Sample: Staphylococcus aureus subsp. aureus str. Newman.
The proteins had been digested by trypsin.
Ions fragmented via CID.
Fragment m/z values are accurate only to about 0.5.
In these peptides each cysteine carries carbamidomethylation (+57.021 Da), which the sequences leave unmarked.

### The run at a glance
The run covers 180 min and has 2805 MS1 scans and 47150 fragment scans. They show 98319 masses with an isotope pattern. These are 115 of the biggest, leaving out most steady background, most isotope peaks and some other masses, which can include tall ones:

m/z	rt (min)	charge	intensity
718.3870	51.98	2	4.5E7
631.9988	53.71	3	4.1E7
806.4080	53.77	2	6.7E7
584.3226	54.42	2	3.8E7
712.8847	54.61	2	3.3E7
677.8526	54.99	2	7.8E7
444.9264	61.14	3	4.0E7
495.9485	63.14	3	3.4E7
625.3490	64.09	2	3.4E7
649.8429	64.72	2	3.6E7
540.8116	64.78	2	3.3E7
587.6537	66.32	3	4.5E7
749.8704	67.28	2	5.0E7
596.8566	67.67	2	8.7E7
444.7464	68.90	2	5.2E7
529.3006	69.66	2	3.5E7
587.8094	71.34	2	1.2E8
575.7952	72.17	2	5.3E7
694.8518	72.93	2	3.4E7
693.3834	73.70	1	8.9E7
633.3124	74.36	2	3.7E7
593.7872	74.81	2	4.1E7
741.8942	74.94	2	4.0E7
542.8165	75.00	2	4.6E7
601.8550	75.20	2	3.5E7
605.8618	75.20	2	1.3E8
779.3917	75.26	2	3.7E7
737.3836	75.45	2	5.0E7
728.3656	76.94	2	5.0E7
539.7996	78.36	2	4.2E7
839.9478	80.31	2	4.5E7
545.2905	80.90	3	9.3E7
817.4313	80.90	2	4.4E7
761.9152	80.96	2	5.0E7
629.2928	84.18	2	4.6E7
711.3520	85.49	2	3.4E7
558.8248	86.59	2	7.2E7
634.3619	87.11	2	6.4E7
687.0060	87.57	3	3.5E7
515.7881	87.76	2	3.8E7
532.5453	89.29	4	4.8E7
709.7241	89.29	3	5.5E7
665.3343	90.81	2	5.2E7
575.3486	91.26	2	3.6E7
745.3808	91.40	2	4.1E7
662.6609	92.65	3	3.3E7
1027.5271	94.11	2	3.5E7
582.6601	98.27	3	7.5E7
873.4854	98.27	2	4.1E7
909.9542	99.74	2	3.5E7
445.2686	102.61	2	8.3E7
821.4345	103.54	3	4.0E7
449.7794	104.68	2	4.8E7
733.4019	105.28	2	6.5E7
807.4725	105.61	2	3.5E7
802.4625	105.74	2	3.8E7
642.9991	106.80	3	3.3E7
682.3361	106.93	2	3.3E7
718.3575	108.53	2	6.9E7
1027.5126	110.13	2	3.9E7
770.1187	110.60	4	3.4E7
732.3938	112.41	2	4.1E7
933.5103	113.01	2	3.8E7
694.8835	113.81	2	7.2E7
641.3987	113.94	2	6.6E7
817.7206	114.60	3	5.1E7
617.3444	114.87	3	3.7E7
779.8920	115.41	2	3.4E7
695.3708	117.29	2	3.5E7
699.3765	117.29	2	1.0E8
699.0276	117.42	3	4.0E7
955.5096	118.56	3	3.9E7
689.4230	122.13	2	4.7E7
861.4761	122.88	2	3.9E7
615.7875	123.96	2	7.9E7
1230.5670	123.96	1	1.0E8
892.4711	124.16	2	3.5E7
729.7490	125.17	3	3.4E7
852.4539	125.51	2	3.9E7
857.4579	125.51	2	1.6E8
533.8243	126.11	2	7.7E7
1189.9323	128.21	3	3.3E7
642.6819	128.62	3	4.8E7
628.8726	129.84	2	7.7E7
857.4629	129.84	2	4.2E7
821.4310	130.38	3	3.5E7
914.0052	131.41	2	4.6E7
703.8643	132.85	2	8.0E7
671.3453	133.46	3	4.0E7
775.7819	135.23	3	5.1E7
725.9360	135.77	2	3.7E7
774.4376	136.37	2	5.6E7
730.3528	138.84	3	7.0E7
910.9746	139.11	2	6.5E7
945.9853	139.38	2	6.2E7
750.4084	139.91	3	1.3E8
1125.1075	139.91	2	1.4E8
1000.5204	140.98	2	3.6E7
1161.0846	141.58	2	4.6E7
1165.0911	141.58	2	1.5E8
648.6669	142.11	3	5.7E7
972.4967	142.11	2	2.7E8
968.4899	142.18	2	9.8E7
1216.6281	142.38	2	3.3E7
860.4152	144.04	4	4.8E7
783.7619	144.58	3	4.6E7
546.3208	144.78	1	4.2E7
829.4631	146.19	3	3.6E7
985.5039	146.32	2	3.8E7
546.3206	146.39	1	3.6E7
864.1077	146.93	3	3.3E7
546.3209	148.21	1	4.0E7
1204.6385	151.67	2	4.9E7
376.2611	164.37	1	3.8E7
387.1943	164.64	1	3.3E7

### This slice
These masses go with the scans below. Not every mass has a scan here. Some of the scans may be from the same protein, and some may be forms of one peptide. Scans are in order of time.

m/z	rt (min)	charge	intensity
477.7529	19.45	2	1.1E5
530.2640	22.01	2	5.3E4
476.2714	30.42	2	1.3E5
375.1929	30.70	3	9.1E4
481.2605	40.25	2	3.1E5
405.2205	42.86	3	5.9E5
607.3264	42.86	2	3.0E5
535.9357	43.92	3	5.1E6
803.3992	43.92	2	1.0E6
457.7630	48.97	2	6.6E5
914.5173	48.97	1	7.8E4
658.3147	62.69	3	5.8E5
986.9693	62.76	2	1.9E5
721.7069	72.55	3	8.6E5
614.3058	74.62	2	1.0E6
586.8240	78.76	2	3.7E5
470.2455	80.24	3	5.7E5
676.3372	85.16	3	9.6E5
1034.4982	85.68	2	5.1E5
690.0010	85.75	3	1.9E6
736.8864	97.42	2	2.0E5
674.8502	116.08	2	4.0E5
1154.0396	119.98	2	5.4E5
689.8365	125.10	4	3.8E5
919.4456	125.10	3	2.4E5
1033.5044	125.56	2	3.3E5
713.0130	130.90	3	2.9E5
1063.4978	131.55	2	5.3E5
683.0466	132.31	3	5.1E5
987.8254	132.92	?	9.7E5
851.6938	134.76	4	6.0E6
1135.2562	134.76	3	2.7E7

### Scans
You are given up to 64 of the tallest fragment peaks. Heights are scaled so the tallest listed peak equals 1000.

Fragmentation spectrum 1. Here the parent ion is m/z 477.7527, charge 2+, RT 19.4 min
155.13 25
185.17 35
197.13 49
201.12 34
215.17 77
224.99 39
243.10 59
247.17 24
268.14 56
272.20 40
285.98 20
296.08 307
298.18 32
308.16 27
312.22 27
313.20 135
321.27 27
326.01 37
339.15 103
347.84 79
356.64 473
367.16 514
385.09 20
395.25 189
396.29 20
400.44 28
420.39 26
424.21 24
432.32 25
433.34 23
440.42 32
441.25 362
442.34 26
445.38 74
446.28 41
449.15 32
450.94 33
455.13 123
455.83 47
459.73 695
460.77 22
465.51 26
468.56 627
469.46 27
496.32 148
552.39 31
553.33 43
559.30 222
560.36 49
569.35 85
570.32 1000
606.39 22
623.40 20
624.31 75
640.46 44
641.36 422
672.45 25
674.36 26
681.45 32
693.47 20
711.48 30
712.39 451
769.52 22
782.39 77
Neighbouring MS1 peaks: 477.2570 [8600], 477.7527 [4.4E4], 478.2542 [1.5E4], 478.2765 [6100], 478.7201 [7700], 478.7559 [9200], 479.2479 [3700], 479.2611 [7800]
Rank 1: EIAAEQGTK(+8) [secure, 99%]
Protein: Dihydrolipoyllysine-residue acetyltransferase component of pyruvate dehydrogenase complex (pdhC, Q59821)
Assigned peaks: 155.13 y1, 215.17 a2, 243.10 b2, 296.08 b3-H2O, 313.20 y3, 356.64 y7 2+, 367.16 b4-H2O, 385.09 b4, 424.21 y4-NH3, 441.25 y4, 442.34 y4 isotope, 468.56 precursor-H2O 2+, 496.32 b5-H2O, 552.39 y5-H2O, 570.32 y5, 623.40 y6-H2O, 641.36 y6, 712.39 y7, 782.39 b8-H2O

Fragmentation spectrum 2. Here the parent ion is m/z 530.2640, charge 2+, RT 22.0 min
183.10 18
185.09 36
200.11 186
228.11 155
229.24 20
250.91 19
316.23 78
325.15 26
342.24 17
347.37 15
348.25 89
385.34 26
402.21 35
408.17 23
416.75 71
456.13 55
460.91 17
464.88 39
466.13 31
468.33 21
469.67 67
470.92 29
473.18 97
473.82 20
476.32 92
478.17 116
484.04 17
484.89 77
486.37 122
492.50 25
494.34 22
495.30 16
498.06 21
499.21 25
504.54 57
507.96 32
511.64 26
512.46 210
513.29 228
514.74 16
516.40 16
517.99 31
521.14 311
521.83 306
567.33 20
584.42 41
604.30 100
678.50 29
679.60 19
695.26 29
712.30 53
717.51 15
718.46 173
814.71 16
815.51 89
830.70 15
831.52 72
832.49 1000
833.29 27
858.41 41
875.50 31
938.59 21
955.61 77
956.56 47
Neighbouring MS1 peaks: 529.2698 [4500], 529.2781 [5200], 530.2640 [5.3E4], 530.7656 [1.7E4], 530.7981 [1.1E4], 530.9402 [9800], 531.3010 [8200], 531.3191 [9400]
Rank 1: NINNQQYR(+10) [secure, 99%]
Protein: Redoxin faimily protein NrdH (nrdH, A0A0H3KC34)
Assigned peaks: 185.09 y1, 200.11 a2, 228.11 b2, 325.15 b3-NH3, 348.25 y2, 416.75 y6 2+, 456.13 b4, 473.18 y7 2+, 476.32 y3, 521.14 precursor-H2O 2+, 584.42 b5, 604.30 y4, 695.26 b6-NH3, 712.30 b6, 718.46 y5, 815.51 y6-NH3, 832.49 y6, 858.41 b7-NH3, 875.50 b7

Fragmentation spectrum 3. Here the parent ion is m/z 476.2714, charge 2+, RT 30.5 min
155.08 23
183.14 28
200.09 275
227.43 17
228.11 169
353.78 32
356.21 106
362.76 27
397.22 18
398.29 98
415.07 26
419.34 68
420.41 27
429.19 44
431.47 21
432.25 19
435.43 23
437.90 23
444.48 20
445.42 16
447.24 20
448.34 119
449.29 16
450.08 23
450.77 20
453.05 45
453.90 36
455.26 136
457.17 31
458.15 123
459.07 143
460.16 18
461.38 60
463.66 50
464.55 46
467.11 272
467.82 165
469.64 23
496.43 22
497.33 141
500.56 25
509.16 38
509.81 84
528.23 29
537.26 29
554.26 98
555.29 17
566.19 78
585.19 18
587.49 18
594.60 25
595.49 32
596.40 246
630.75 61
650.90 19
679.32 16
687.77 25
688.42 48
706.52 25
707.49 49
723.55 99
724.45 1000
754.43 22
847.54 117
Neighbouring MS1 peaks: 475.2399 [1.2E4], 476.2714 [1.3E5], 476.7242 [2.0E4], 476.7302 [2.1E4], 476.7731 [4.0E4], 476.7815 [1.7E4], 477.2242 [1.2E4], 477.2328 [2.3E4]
Rank 1: NIQVVNEK(+8) [secure, 99%]
Protein: GTP pyrophosphokinase (relA, P0A0F0)
Assigned peaks: 155.08 y1, 200.09 a2, 228.11 b2, 356.21 b3, 362.76 y6 2+, 398.29 y3, 419.34 y7 2+, 455.26 b4, 467.11 precursor-H2O 2+, 497.33 y4, 537.26 b5-NH3, 554.26 b5, 555.29 b5 isotope, 596.40 y5, 706.52 y6-H2O, 707.49 y6-NH3, 724.45 y6

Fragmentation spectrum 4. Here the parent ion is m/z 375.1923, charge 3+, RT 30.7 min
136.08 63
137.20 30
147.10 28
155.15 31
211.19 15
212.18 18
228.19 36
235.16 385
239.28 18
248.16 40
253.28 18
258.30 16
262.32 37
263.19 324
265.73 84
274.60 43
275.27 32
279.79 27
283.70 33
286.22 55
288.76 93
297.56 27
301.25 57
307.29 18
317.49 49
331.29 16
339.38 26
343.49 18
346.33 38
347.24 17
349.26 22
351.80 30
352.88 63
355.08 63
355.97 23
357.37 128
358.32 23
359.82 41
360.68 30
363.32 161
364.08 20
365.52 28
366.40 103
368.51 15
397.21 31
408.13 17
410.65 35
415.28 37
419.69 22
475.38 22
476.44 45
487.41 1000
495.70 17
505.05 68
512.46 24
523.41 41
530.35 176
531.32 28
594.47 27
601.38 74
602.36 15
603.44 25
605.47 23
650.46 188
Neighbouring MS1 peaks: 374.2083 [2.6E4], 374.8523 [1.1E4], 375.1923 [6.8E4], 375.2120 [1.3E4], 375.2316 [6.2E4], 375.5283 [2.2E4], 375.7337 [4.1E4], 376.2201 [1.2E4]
Rank 1: DGK(+8)LTADEMK(+8) [secure, 99%]
Protein: Dihydrolipoyllysine-residue acetyltransferase component of pyruvate dehydrogenase complex (pdhC, Q59821)
Assigned peaks: 265.73 y4 2+, 286.22 y2, 288.76 b6-H2O 2+, 301.25 y5 2+, 351.80 y6 2+, 415.28 y3, 523.41 b5, 530.35 y4, 531.32 y4 isotope, 594.47 b6, 601.38 y5, 602.36 y5 isotope

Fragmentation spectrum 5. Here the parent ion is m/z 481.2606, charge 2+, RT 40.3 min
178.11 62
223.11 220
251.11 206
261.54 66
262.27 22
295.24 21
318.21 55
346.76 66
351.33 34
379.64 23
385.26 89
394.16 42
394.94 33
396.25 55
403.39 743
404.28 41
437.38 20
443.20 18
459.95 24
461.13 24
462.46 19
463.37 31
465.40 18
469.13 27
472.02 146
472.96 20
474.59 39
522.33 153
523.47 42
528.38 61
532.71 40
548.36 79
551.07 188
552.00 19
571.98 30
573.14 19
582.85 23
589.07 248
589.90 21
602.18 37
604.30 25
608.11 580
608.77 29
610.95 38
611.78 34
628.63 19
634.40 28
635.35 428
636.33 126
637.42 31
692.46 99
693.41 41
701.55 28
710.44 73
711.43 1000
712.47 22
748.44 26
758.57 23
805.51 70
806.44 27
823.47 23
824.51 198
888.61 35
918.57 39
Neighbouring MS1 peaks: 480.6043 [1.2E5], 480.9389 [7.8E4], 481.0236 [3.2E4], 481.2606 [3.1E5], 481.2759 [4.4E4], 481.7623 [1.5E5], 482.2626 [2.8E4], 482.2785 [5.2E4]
Rank 1: HIYSIYR(+10) [probable, 95%]
Protein: GTP pyrophosphokinase (relA, P0A0F0)
Assigned peaks: 223.11 a2, 251.11 b2, 396.25 b3-H2O, 472.02 precursor-H2O 2+, 548.36 y4, 711.43 y5, 712.47 y5 isotope, 824.51 y6

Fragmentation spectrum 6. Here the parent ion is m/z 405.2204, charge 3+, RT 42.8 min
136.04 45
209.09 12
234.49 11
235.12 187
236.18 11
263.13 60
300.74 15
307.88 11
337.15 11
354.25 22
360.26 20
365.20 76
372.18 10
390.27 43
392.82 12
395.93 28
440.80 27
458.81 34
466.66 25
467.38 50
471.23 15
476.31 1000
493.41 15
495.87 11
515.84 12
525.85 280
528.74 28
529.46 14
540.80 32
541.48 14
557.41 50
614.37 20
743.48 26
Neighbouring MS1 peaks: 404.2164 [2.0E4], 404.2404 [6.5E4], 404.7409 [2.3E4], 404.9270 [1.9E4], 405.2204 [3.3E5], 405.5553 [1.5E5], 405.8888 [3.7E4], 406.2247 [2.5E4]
Rank 1: YVAHEFIQAK(+8) [secure, 99%]
Protein: N5-carboxyaminoimidazole ribonucleotide synthase (purK, Q99V32)
Assigned peaks: 235.12 a2, 263.13 b2, 354.25 y3, 365.20 b6-H2O 2+, 440.80 y7 2+, 476.31 y8 2+, 525.85 y9 2+, 614.37 y5, 743.48 y6

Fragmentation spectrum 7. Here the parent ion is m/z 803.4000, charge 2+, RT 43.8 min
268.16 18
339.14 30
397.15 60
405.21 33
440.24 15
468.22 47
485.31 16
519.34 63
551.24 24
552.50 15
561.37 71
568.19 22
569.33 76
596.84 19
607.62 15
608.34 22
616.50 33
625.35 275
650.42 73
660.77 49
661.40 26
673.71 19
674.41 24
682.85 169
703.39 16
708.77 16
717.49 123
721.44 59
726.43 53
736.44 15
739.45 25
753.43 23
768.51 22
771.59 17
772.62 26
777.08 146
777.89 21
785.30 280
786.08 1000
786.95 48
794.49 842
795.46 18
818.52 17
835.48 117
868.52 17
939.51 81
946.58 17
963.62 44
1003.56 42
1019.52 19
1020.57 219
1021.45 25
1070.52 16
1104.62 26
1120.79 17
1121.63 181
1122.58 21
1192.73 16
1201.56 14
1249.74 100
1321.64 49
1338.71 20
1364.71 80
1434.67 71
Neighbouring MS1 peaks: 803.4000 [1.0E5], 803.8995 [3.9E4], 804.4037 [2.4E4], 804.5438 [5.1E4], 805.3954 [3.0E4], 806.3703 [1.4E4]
Rank 1: QIDGATGQNAMNHIK(+8) [secure, 99%]
Protein: Dihydrolipoyllysine-residue acetyltransferase component of pyruvate dehydrogenase complex (pdhC, Q59821)
Assigned peaks: 339.14 b3-H2O, 397.15 b4-NH3, 405.21 y3, 468.22 b5-NH3, 485.31 b5, 519.34 y4, 561.37 y10 2+, 568.19 b6-H2O, 569.33 b6-NH3, 616.50 y12-H2O 2+, 625.35 b7-H2O or y12 2+, 650.42 y5, 682.85 y13 2+, 703.39 y6-H2O, 717.49 b14-H2O 2+, 721.44 y6, 726.43 b14 2+, 739.45 y14 2+, 753.43 b8-H2O, 794.49 precursor-H2O 2+, 835.48 y7, 939.51 b10-NH3, 963.62 y8, 1003.56 y9-NH3, 1020.57 y9, 1021.45 y9 isotope, 1070.52 b11-NH3, 1104.62 y10-NH3, 1121.63 y10, 1122.58 y10 isotope, 1201.56 b12, 1249.74 y12, 1321.64 b13-NH3, 1338.71 b13, 1364.71 y13, 1434.67 b14-NH3

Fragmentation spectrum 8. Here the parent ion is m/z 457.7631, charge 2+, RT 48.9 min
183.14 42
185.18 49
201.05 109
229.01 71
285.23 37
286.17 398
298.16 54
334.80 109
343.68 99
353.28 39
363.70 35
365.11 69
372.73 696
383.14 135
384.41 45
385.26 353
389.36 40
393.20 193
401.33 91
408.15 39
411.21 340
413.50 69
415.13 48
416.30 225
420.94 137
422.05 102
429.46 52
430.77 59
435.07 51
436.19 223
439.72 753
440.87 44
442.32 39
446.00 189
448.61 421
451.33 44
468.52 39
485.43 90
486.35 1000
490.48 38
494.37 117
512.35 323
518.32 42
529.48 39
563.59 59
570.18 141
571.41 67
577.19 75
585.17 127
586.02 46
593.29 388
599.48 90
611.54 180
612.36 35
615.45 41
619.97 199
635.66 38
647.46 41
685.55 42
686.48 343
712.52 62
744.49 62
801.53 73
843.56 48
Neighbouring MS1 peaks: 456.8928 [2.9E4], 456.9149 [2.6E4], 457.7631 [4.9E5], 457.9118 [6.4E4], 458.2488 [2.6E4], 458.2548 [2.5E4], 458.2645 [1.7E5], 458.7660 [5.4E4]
Rank 1: EVSLTVTR(+10) [secure, 99%]
Protein: N5-carboxyaminoimidazole ribonucleotide synthase (purK, Q99V32)
Assigned peaks: 185.18 y1, 201.05 a2, 229.01 b2, 286.17 y2, 298.16 b3-H2O, 334.80 y6-H2O 2+, 343.68 y6 2+, 385.26 y3, 393.20 y7 2+, 411.21 b4-H2O, 429.46 b4, 448.61 precursor-H2O 2+, 486.35 y4, 512.35 b5-H2O, 599.48 y5, 686.48 y6, 712.52 b7-H2O

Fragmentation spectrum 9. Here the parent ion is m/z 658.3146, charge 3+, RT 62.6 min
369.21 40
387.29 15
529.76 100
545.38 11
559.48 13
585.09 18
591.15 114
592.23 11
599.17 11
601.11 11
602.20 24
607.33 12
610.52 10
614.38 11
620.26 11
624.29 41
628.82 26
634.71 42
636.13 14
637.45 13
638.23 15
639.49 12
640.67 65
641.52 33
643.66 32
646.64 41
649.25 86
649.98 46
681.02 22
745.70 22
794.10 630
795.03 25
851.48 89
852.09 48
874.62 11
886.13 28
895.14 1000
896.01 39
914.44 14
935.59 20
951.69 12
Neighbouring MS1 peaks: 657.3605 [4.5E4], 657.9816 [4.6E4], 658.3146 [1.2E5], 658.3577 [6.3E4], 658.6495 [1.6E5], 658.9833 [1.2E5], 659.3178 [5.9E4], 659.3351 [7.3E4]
Rank 1: ALSDPEFNEQYK(+8)EQMK(+8) [secure, 99%]
Protein: Thymidylate synthase (thyA, A6QGX8)
Assigned peaks: 369.21 b4-H2O, 529.76 y12 3+, 591.15 y14-H2O 3+, 681.02 y10 2+, 745.70 y11 2+, 794.10 y12 2+, 851.48 y13 2+, 895.14 y14 2+

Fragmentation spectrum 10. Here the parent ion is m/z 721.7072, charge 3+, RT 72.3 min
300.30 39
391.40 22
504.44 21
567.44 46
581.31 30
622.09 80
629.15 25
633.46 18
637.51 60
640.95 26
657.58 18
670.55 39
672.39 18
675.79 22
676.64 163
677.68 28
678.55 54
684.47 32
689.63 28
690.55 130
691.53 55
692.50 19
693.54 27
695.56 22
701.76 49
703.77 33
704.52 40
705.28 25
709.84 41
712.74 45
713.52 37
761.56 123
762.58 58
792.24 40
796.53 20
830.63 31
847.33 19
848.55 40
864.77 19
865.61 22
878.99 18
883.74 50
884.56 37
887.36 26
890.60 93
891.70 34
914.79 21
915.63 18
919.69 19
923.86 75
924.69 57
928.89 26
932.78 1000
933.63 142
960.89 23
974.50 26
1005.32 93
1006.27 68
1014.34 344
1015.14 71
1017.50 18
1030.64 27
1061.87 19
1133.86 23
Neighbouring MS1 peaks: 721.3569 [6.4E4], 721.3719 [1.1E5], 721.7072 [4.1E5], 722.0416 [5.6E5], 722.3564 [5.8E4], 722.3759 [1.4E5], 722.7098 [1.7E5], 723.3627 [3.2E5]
Rank 1: K(+8)YPALNTSFNEEAGEIVHK(+8) [secure, 99%]
Protein: Dihydrolipoyllysine-residue acetyltransferase component of pyruvate dehydrogenase complex (pdhC, Q59821)
Assigned peaks: 300.30 b2, 391.40 y3, 504.44 y4, 567.44 y10 2+, 637.51 b11 2+, 640.95 y11 2+, 676.64 y18 3+, 684.47 y12 2+, 690.55 y6, 691.53 y6 isotope, 695.56 b6, 761.56 y7, 762.58 y7 isotope, 792.24 y14 2+, 796.53 b7, 830.63 b15 2+, 848.55 y15 2+, 865.61 b8-H2O, 883.74 b8, 890.60 y8, 891.70 y8 isotope, 932.78 y17 2+, 1005.32 b18 2+ or y18-H2O 2+, 1014.34 y18 2+, 1030.64 b9

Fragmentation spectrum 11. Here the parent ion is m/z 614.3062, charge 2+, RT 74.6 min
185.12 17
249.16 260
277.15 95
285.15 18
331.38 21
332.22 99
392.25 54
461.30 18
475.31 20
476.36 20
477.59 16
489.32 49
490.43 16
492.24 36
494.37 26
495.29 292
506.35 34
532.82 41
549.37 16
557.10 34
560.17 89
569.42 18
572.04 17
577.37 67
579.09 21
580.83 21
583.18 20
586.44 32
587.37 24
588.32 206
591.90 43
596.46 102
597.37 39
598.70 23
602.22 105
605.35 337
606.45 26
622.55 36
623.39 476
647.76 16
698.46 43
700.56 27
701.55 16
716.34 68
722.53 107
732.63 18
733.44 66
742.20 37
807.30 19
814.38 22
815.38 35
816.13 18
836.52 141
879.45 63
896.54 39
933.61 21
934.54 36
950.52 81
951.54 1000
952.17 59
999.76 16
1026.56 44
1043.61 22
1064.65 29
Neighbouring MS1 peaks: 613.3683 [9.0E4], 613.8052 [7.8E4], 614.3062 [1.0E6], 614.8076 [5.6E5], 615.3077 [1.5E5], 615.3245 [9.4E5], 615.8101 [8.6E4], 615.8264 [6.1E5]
Rank 1: YIDNVQYFR(+10) [secure, 99%]
Protein: GTP pyrophosphokinase (relA, P0A0F0)
Assigned peaks: 249.16 a2, 277.15 b2, 332.22 y2, 392.25 b3, 476.36 y7 2+, 489.32 b4-NH3, 490.43 b4-NH3 isotope, 495.29 y3, 506.35 b4, 532.82 y8 2+, 577.37 a5, 588.32 b5-NH3, 623.39 y4, 716.34 b6-NH3, 722.53 y5, 733.44 b6, 836.52 y6, 879.45 b7-NH3, 896.54 b7, 934.54 y7-NH3, 951.54 y7, 1026.56 b8-NH3, 1043.61 b8, 1064.65 y8

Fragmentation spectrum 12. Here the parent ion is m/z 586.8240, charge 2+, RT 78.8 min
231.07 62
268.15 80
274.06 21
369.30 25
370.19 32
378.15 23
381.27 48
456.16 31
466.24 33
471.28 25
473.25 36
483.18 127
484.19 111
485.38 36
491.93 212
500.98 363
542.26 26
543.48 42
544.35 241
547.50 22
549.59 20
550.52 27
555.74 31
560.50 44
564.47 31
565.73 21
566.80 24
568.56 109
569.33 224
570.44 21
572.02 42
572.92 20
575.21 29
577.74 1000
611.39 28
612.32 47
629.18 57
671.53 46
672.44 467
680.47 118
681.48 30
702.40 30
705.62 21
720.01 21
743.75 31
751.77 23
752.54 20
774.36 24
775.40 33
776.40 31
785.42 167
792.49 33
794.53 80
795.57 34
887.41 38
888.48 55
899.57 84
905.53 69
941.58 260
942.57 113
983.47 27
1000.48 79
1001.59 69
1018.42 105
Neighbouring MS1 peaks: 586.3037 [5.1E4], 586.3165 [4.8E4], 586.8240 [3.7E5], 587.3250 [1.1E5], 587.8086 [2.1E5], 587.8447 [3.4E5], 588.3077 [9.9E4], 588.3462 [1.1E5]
Rank 1: GDTNIQYLLK(+8) [secure, 99%]
Protein: Thymidylate synthase (thyA, A6QGX8)
Assigned peaks: 268.15 y2, 274.06 b3, 370.19 b4-H2O, 381.27 y3, 483.18 b5-H2O, 491.93 y8-H2O 2+, 500.98 y8 2+ or b5, 544.35 y4, 577.74 precursor-H2O 2+, 612.32 b6-NH3, 629.18 b6, 672.44 y5, 774.36 b7-H2O, 775.40 b7-NH3, 785.42 y6, 792.49 b7, 887.41 b8-H2O, 888.48 b8-NH3, 899.57 y7, 905.53 b8, 983.47 y8-NH3, 1018.42 b9

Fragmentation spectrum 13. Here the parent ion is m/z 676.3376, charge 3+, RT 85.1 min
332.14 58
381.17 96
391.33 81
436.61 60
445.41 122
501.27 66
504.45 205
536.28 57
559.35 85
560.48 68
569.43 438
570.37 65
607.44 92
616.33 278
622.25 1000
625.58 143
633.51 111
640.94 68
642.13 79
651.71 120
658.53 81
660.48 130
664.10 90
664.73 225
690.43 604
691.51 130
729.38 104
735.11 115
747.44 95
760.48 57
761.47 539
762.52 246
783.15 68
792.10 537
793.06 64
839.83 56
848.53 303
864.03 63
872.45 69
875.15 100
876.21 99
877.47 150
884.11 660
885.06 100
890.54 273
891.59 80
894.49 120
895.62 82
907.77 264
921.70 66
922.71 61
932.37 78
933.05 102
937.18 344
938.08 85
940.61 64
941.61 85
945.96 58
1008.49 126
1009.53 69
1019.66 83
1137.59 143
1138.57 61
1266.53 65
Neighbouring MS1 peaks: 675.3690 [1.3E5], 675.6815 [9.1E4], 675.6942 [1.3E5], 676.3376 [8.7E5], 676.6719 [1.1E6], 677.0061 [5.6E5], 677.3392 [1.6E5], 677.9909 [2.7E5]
Relative to scan 10, the neutral mass is about 136.11 Da lighter. Shared peaks include scan 10's y3, y4, y6, y7, y8, y11 2+, y14 2+ and y15 2+. Moved by the same mass, divided by the ion's charge: that scan's b6 to 559.35 (b5 here), b8 to 747.44 (b7 here), b9 to 894.49 (b8 here), b11 2+ to 569.43 (b10 2+ here).
Rank 1: YPALNTSFNEEAGEIVHK(+8) [secure, 99%]
Protein: Dihydrolipoyllysine-residue acetyltransferase component of pyruvate dehydrogenase complex (pdhC, Q59821)
Assigned peaks: 332.14 b3, 391.33 y3, 445.41 b4, 504.45 y4, 559.35 b5, 569.43 b10 2+, 622.25 y17 3+, 633.51 y5, 640.94 y11 2+, 660.48 b6 or b12-H2O 2+, 690.43 y6, 691.51 y6 isotope, 729.38 b7-H2O, 735.11 y13 2+, 747.44 b7, 761.47 y7, 792.10 y14 2+, 848.53 y15 2+, 872.45 y8-H2O, 875.15 y16-H2O 2+, 877.47 b8-NH3, 884.11 y16 2+, 890.54 y8, 891.59 y8 isotope, 894.49 b8, 895.62 b8 isotope, 937.18 b17 2+, 1008.49 b9, 1009.53 b9 isotope, 1019.66 y9, 1137.59 b10, 1138.57 b10 isotope, 1266.53 b11

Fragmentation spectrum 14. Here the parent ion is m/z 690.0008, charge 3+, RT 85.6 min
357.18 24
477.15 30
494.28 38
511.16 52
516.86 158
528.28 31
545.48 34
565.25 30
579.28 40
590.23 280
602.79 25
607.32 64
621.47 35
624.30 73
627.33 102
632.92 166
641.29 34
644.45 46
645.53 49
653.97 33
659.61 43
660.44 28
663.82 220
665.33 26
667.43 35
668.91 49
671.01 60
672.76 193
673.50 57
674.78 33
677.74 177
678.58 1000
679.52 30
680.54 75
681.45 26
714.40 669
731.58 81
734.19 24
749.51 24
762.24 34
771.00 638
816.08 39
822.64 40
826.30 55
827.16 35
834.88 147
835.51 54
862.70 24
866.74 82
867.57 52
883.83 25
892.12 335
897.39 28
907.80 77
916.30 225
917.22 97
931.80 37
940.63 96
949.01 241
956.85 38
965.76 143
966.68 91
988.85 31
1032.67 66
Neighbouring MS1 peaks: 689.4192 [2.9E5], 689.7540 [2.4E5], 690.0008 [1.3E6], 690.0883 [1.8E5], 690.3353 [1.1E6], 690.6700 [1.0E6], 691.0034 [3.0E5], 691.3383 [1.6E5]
Rank 1: GNNNQITFFPLQENEHR(+10) [secure, 99%]
Protein: N5-carboxyaminoimidazole ribonucleotide synthase (purK, Q99V32)
Assigned peaks: 516.86 y8 2+, 528.28 b5, 565.25 y4, 590.23 y9 2+, 641.29 b6, 663.82 y10 2+, 714.40 y11 2+, 771.00 y12 2+, 834.88 y13 2+, 892.12 y14 2+, 949.01 y15 2+

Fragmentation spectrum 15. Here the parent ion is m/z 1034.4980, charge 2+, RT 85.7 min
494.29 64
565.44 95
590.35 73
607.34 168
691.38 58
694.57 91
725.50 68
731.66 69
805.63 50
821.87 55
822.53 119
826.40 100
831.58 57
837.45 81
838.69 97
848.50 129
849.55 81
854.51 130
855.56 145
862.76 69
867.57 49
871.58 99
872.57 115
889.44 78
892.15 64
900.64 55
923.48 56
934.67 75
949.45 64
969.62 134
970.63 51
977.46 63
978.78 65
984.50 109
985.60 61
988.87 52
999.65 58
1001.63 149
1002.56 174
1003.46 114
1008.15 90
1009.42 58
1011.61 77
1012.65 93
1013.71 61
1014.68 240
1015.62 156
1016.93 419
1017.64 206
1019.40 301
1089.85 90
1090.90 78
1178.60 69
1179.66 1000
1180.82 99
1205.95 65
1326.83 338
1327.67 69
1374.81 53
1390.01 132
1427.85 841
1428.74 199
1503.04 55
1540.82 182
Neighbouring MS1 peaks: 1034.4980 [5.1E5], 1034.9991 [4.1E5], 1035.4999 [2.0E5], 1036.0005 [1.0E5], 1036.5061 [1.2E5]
Same neutral mass as scan 14, in a different charge state and at about the same time. Recurring here: that scan's y4, y9 2+ and y14 2+.
Rank 1: GNNNQITFFPLQENEHR(+10) [secure, 99%]
Protein: N5-carboxyaminoimidazole ribonucleotide synthase (purK, Q99V32)
Assigned peaks: 565.44 y4, 590.35 y9 2+, 694.57 y5, 725.50 b7-NH3, 822.53 y6, 871.58 b8-H2O, 872.57 b8-NH3, 889.44 b8, 892.15 y14 2+, 1014.68 y8-H2O, 1179.66 y9, 1180.82 y9 isotope, 1326.83 y10, 1327.67 y10 isotope, 1374.81 b12, 1427.85 y11, 1428.74 y11 isotope, 1540.82 y12

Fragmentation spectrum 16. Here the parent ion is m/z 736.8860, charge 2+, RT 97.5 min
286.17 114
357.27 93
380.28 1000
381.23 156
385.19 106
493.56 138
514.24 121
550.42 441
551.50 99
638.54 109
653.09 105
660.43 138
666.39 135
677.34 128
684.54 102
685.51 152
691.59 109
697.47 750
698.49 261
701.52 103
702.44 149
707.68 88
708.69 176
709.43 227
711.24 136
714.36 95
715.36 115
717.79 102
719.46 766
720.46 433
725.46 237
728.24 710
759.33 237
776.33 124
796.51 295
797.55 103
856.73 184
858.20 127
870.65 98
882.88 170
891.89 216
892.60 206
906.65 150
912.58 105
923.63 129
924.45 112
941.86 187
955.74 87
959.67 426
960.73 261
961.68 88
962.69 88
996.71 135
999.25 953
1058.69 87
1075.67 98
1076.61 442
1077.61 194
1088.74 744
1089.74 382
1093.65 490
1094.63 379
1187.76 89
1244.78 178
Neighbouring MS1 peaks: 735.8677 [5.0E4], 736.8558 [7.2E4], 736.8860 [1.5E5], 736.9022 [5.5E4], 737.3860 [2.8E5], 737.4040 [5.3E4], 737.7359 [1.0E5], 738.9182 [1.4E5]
Rank 1: NNGVEYVFGIPGAK(+8) [secure, 99%]
Protein: Alpha-acetolactate synthase (alsS, A0A0H3KI69)
Assigned peaks: 286.17 b3, 357.27 a4, 380.28 y4, 381.23 y4 isotope, 385.19 b4, 514.24 b5, 550.42 y6, 551.50 y6 isotope, 660.43 b6-NH3, 677.34 b6, 697.47 y7, 698.49 y7 isotope, 728.24 precursor-H2O 2+, 759.33 b7-NH3, 776.33 b7, 796.51 y8, 797.55 y8 isotope, 923.63 b8, 959.67 y9, 960.73 y9 isotope, 1075.67 b10-H2O, 1076.61 b10-NH3, 1077.61 b10-NH3 isotope, 1088.74 y10, 1089.74 y10 isotope, 1093.65 b10, 1094.63 b10 isotope, 1187.76 y11, 1244.78 y12

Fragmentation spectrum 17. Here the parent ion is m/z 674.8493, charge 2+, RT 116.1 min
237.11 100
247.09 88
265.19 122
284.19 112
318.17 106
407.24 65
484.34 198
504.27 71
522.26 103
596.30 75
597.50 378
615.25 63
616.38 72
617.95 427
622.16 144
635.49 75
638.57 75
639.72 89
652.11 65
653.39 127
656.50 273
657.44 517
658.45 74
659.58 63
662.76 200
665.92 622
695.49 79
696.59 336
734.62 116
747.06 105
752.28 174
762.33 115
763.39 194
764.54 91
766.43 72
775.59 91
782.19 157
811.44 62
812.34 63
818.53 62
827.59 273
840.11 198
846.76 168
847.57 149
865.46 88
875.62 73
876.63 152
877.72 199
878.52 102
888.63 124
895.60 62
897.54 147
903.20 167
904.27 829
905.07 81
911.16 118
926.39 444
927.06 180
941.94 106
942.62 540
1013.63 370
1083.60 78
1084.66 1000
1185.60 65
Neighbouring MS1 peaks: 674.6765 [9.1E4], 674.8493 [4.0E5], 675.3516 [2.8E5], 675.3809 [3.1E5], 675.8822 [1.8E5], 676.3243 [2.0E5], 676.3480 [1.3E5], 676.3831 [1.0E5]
Rank 1: YTAADMVIDTLK(+8) [secure, 99%]
Protein: Alpha-acetolactate synthase (alsS, A0A0H3KI69)
Assigned peaks: 237.11 a2, 265.19 b2, 318.17 b3-H2O, 407.24 b4, 484.34 y4, 504.27 b5-H2O, 522.26 b5, 597.50 y5, 653.39 b6, 665.92 precursor-H2O 2+, 696.59 y6, 752.28 b7, 827.59 y7, 865.46 b8, 942.62 y8, 1013.63 y9, 1084.66 y10, 1185.60 y11

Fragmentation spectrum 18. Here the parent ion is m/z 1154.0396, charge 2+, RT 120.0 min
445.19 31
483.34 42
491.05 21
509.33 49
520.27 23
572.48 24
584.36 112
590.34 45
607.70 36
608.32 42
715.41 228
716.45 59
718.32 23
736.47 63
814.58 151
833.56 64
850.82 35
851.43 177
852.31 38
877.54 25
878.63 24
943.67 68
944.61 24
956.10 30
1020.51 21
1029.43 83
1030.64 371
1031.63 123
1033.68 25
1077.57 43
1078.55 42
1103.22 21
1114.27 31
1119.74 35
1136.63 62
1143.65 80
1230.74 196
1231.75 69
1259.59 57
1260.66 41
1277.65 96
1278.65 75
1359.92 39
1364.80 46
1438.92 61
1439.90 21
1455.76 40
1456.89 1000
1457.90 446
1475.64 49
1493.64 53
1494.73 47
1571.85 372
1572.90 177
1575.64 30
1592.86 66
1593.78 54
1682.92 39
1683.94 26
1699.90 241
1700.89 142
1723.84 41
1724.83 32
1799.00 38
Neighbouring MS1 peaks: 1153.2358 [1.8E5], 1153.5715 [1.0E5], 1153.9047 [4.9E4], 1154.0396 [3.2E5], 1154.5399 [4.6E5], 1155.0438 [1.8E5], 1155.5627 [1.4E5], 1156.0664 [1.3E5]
Rank 1: YSEEVQDPESLSEVMTNAIR(+10) [secure, 99%]
Protein: Alpha-acetolactate synthase (alsS, A0A0H3KI69)
Assigned peaks: 483.34 y4, 509.33 b4, 572.48 y10 2+, 584.36 y5, 590.34 b5-H2O, 608.32 b5, 715.41 y6, 716.45 y6 isotope, 718.32 b6-H2O, 736.47 b6, 814.58 y7, 833.56 b7-H2O, 851.43 b7, 852.31 b7 isotope, 943.67 y8, 944.61 y8 isotope, 1029.43 y18 2+, 1030.64 y9, 1031.63 y9 isotope, 1077.57 b9, 1136.63 a10, 1143.65 y10, 1230.74 y11, 1231.75 y11 isotope, 1259.59 b11-H2O, 1277.65 b11, 1278.65 b11 isotope, 1359.92 y12, 1364.80 b12, 1438.92 y13-H2O, 1456.89 y13, 1457.90 y13 isotope, 1475.64 b13-H2O, 1493.64 b13, 1494.73 b13 isotope, 1571.85 y14, 1572.90 y14 isotope, 1592.86 b14, 1593.78 b14 isotope, 1682.92 y15-NH3, 1683.94 y15-NH3 isotope, 1699.90 y15, 1700.89 y15 isotope, 1723.84 b15, 1724.83 b15 isotope, 1799.00 y16

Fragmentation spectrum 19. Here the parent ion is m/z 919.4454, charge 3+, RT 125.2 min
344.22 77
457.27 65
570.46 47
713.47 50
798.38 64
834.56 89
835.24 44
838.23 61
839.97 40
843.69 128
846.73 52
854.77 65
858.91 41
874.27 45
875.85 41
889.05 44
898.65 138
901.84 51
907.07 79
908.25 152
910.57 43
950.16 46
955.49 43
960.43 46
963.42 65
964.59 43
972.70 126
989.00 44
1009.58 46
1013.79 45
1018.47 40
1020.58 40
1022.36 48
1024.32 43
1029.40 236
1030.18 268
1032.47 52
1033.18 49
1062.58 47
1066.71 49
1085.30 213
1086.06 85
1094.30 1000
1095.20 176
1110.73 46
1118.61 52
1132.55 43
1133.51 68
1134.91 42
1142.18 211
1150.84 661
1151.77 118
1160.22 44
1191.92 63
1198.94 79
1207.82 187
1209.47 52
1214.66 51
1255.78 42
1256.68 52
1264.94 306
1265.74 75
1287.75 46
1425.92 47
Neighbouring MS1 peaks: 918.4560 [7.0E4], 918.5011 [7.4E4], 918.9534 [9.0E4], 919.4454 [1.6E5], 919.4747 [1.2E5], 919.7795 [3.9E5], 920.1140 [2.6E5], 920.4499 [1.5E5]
Rank 1: DLDLLENEFNEHPEWHLHIYGK(+8) [secure, 99%]
Protein: N5-carboxyaminoimidazole ribonucleotide synthase (purK, Q99V32)
Assigned peaks: 344.22 b3, 457.27 b4, 570.46 b5, 834.56 y13 2+, 843.69 y20 3+, 908.25 y14 2+, 972.70 y15 2+, 1029.40 y16 2+, 1066.71 b17 2+, 1085.30 y17-H2O 2+, 1094.30 y17 2+, 1150.84 y18 2+, 1264.94 y20 2+, 1287.75 y10

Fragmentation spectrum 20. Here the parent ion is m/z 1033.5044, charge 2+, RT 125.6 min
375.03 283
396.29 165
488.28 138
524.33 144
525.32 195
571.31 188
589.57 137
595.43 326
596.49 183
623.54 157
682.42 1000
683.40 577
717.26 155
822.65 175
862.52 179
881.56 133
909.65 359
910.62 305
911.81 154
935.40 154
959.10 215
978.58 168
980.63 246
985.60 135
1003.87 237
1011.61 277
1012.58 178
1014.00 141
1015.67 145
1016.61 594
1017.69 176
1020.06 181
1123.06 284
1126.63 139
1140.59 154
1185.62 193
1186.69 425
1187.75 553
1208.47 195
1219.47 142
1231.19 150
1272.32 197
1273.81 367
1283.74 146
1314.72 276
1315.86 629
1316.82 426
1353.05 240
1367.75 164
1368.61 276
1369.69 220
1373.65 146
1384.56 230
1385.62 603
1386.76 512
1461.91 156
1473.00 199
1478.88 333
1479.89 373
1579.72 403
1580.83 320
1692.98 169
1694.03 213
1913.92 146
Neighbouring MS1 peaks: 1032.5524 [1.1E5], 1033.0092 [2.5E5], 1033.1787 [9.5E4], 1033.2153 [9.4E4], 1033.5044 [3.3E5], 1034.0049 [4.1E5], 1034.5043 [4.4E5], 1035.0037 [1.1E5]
Rank 1: CDVITYEFENISAQQLK(+8) [secure, 99%]
Protein: N5-carboxyaminoimidazole ribonucleotide synthase (purK, Q99V32)
Assigned peaks: 375.03 b3, 396.29 y3, 488.28 b4, 524.33 y4, 571.31 b5-H2O, 595.43 y5, 682.42 y6, 683.40 y6 isotope, 881.56 b7, 909.65 y8, 1185.62 y10, 1314.72 y11, 1384.56 b11

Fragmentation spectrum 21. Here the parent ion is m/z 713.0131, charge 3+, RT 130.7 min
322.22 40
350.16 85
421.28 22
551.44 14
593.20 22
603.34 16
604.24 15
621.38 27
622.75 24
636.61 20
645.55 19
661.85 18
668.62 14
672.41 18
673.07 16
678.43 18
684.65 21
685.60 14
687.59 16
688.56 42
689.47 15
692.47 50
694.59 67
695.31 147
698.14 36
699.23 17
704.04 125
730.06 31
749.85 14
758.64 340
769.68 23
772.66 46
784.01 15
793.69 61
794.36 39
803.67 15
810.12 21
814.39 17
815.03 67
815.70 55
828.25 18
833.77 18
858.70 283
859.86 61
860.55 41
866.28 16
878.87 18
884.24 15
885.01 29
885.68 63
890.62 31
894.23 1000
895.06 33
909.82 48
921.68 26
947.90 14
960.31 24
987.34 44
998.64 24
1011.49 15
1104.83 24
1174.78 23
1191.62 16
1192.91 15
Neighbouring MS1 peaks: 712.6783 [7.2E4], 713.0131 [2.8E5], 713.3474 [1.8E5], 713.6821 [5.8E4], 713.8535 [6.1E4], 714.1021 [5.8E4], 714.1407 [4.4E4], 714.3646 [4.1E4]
Rank 1: no reliable match

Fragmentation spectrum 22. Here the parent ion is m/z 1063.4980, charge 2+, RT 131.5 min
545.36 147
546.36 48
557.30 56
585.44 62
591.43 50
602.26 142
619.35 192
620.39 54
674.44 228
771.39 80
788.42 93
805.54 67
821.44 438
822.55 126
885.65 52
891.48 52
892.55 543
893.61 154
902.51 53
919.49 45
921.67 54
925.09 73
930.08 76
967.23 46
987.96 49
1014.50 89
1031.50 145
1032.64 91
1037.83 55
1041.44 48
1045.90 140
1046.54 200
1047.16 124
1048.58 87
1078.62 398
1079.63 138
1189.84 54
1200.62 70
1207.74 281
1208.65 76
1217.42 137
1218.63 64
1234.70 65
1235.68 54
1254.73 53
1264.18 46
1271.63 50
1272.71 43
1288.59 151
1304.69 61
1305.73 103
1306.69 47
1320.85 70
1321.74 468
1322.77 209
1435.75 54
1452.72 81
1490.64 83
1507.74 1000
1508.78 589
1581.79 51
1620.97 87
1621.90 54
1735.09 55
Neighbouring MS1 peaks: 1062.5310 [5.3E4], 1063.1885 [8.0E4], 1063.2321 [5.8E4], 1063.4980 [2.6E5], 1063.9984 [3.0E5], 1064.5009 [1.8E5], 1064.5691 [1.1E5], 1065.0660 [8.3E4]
Rank 1: YNNNIWNEWAFENYIK(+8) [secure, 99%]
Protein: Thymidylate synthase (thyA, A6QGX8)
Assigned peaks: 545.36 y4, 546.36 y4 isotope, 591.43 a5, 602.26 b5-NH3, 619.35 b5, 620.39 b5 isotope, 674.44 y5, 788.42 b6-NH3, 805.54 b6, 821.44 y6, 822.55 y6 isotope, 891.48 a7, 892.55 y7, 893.61 y7 isotope, 902.51 b7-NH3, 919.49 b7, 925.09 y14 2+, 1031.50 b8-NH3, 1032.64 b8-NH3 isotope, 1048.58 b8, 1078.62 y8, 1079.63 y8 isotope, 1207.74 y9, 1208.65 y9 isotope, 1234.70 b9, 1235.68 b9 isotope, 1288.59 b10-NH3, 1304.69 y10-NH3, 1305.73 b10, 1306.69 b10 isotope, 1321.74 y10, 1322.77 y10 isotope, 1435.75 b11-NH3, 1452.72 b11, 1507.74 y11, 1508.78 y11 isotope, 1581.79 b12, 1620.97 y12, 1621.90 y12 isotope

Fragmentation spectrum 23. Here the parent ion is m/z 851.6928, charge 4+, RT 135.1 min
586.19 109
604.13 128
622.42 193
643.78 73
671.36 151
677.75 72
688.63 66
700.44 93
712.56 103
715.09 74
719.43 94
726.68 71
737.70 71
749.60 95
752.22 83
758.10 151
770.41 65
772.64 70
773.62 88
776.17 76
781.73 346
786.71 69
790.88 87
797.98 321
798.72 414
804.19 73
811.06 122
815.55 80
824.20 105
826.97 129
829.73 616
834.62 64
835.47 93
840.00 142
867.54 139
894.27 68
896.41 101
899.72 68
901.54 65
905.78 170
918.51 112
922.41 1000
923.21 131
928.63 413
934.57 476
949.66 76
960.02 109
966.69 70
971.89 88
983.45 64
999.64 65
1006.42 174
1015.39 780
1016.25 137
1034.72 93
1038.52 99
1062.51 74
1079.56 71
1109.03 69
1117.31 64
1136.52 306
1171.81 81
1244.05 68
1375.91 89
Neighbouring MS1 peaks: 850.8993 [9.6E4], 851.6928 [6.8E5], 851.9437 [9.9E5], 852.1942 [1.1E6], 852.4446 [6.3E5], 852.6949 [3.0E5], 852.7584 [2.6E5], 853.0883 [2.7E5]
Rank 1: GATCTISNIGSAGGQWFTPVINHPEVAILGIGR(+10) [probable, 90%]
Protein: Dihydrolipoyllysine-residue acetyltransferase component of pyruvate dehydrogenase complex (pdhC, Q59821)
Assigned peaks: 586.19 b6-H2O or y11 2+, 604.13 b6, 749.60 y14 2+, 758.10 y21 3+, 781.73 b16 2+ or y22 3+, 797.98 y15 2+, 829.73 y24 3+, 896.41 b18-H2O 2+, 901.54 b9-NH3, 918.51 b9, 922.41 y17 2+, 934.57 y27 3+, 1015.39 y18 2+, 1034.72 y10, 1062.51 b11, 1117.31 b22 2+, 1136.52 y21 2+, 1171.81 y11 or y22 2+

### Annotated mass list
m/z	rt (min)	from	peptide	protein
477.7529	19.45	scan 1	EIAAEQGTK(+8)	pdhC
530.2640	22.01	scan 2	NINNQQYR(+10)	nrdH
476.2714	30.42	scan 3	NIQVVNEK(+8)	relA
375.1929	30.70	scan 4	DGK(+8)LTADEMK(+8)	pdhC
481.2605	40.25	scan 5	HIYSIYR(+10)	relA
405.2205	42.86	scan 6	YVAHEFIQAK(+8)	purK
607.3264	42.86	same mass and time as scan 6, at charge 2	YVAHEFIQAK(+8)	purK
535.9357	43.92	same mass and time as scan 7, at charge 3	QIDGATGQNAMNHIK(+8)	pdhC
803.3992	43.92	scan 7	QIDGATGQNAMNHIK(+8)	pdhC
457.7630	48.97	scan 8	EVSLTVTR(+10)	purK
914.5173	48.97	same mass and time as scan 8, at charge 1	EVSLTVTR(+10)	purK
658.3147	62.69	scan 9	ALSDPEFNEQYK(+8)EQMK(+8)	thyA
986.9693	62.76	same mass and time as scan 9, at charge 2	ALSDPEFNEQYK(+8)EQMK(+8)	thyA
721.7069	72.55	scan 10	K(+8)YPALNTSFNEEAGEIVHK(+8)	pdhC
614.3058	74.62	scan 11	YIDNVQYFR(+10)	relA
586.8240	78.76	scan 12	GDTNIQYLLK(+8)	thyA
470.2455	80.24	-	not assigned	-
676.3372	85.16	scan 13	YPALNTSFNEEAGEIVHK(+8)	pdhC
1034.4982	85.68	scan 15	GNNNQITFFPLQENEHR(+10)	purK
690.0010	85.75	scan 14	GNNNQITFFPLQENEHR(+10)	purK
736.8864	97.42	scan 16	NNGVEYVFGIPGAK(+8)	alsS
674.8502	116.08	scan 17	YTAADMVIDTLK(+8)	alsS
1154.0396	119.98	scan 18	YSEEVQDPESLSEVMTNAIR(+10)	alsS
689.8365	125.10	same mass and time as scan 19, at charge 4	DLDLLENEFNEHPEWHLHIYGK(+8)	purK
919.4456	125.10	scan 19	DLDLLENEFNEHPEWHLHIYGK(+8)	purK
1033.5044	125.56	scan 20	CDVITYEFENISAQQLK(+8)	purK
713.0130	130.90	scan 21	not assigned	-
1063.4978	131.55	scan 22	YNNNIWNEWAFENYIK(+8)	thyA
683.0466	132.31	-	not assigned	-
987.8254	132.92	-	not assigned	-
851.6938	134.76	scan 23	GATCTISNIGSAGGQWFTPVINHPEVAILGIGR(+10)	pdhC
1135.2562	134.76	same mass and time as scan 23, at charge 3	GATCTISNIGSAGGQWFTPVINHPEVAILGIGR(+10)	pdhC

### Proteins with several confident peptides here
- Scans 1, 4, 7, 10, 13 and 23: 6 peptides of Dihydrolipoyllysine-residue acetyltransferase component of pyruvate dehydrogenase complex (pdhC, Q59821). These scans cover residues 246-254, 271-289, 333-375 and 403-417 of its 430 residues.
- Scans 3, 5 and 11: 3 peptides of GTP pyrophosphokinase (relA, P0A0F0). These scans cover residues 201-209, 251-257 and 524-531 of its 736 residues.
- Scans 6, 8, 14, 15, 19 and 20: 5 peptides of N5-carboxyaminoimidazole ribonucleotide synthase (purK, Q99V32). These scans cover residues 48-57, 71-87, 191-215 and 319-340 of its 374 residues.
- Scans 9, 12 and 22: 3 peptides of Thymidylate synthase (thyA, A6QGX8). These scans cover residues 70-95 and 111-126 of its 318 residues.
- Scans 16, 17 and 18: 3 peptides of Alpha-acetolactate synthase (alsS, A0A0H3KI69). These scans cover residues 6-31 and 129-148 of its 554 residues.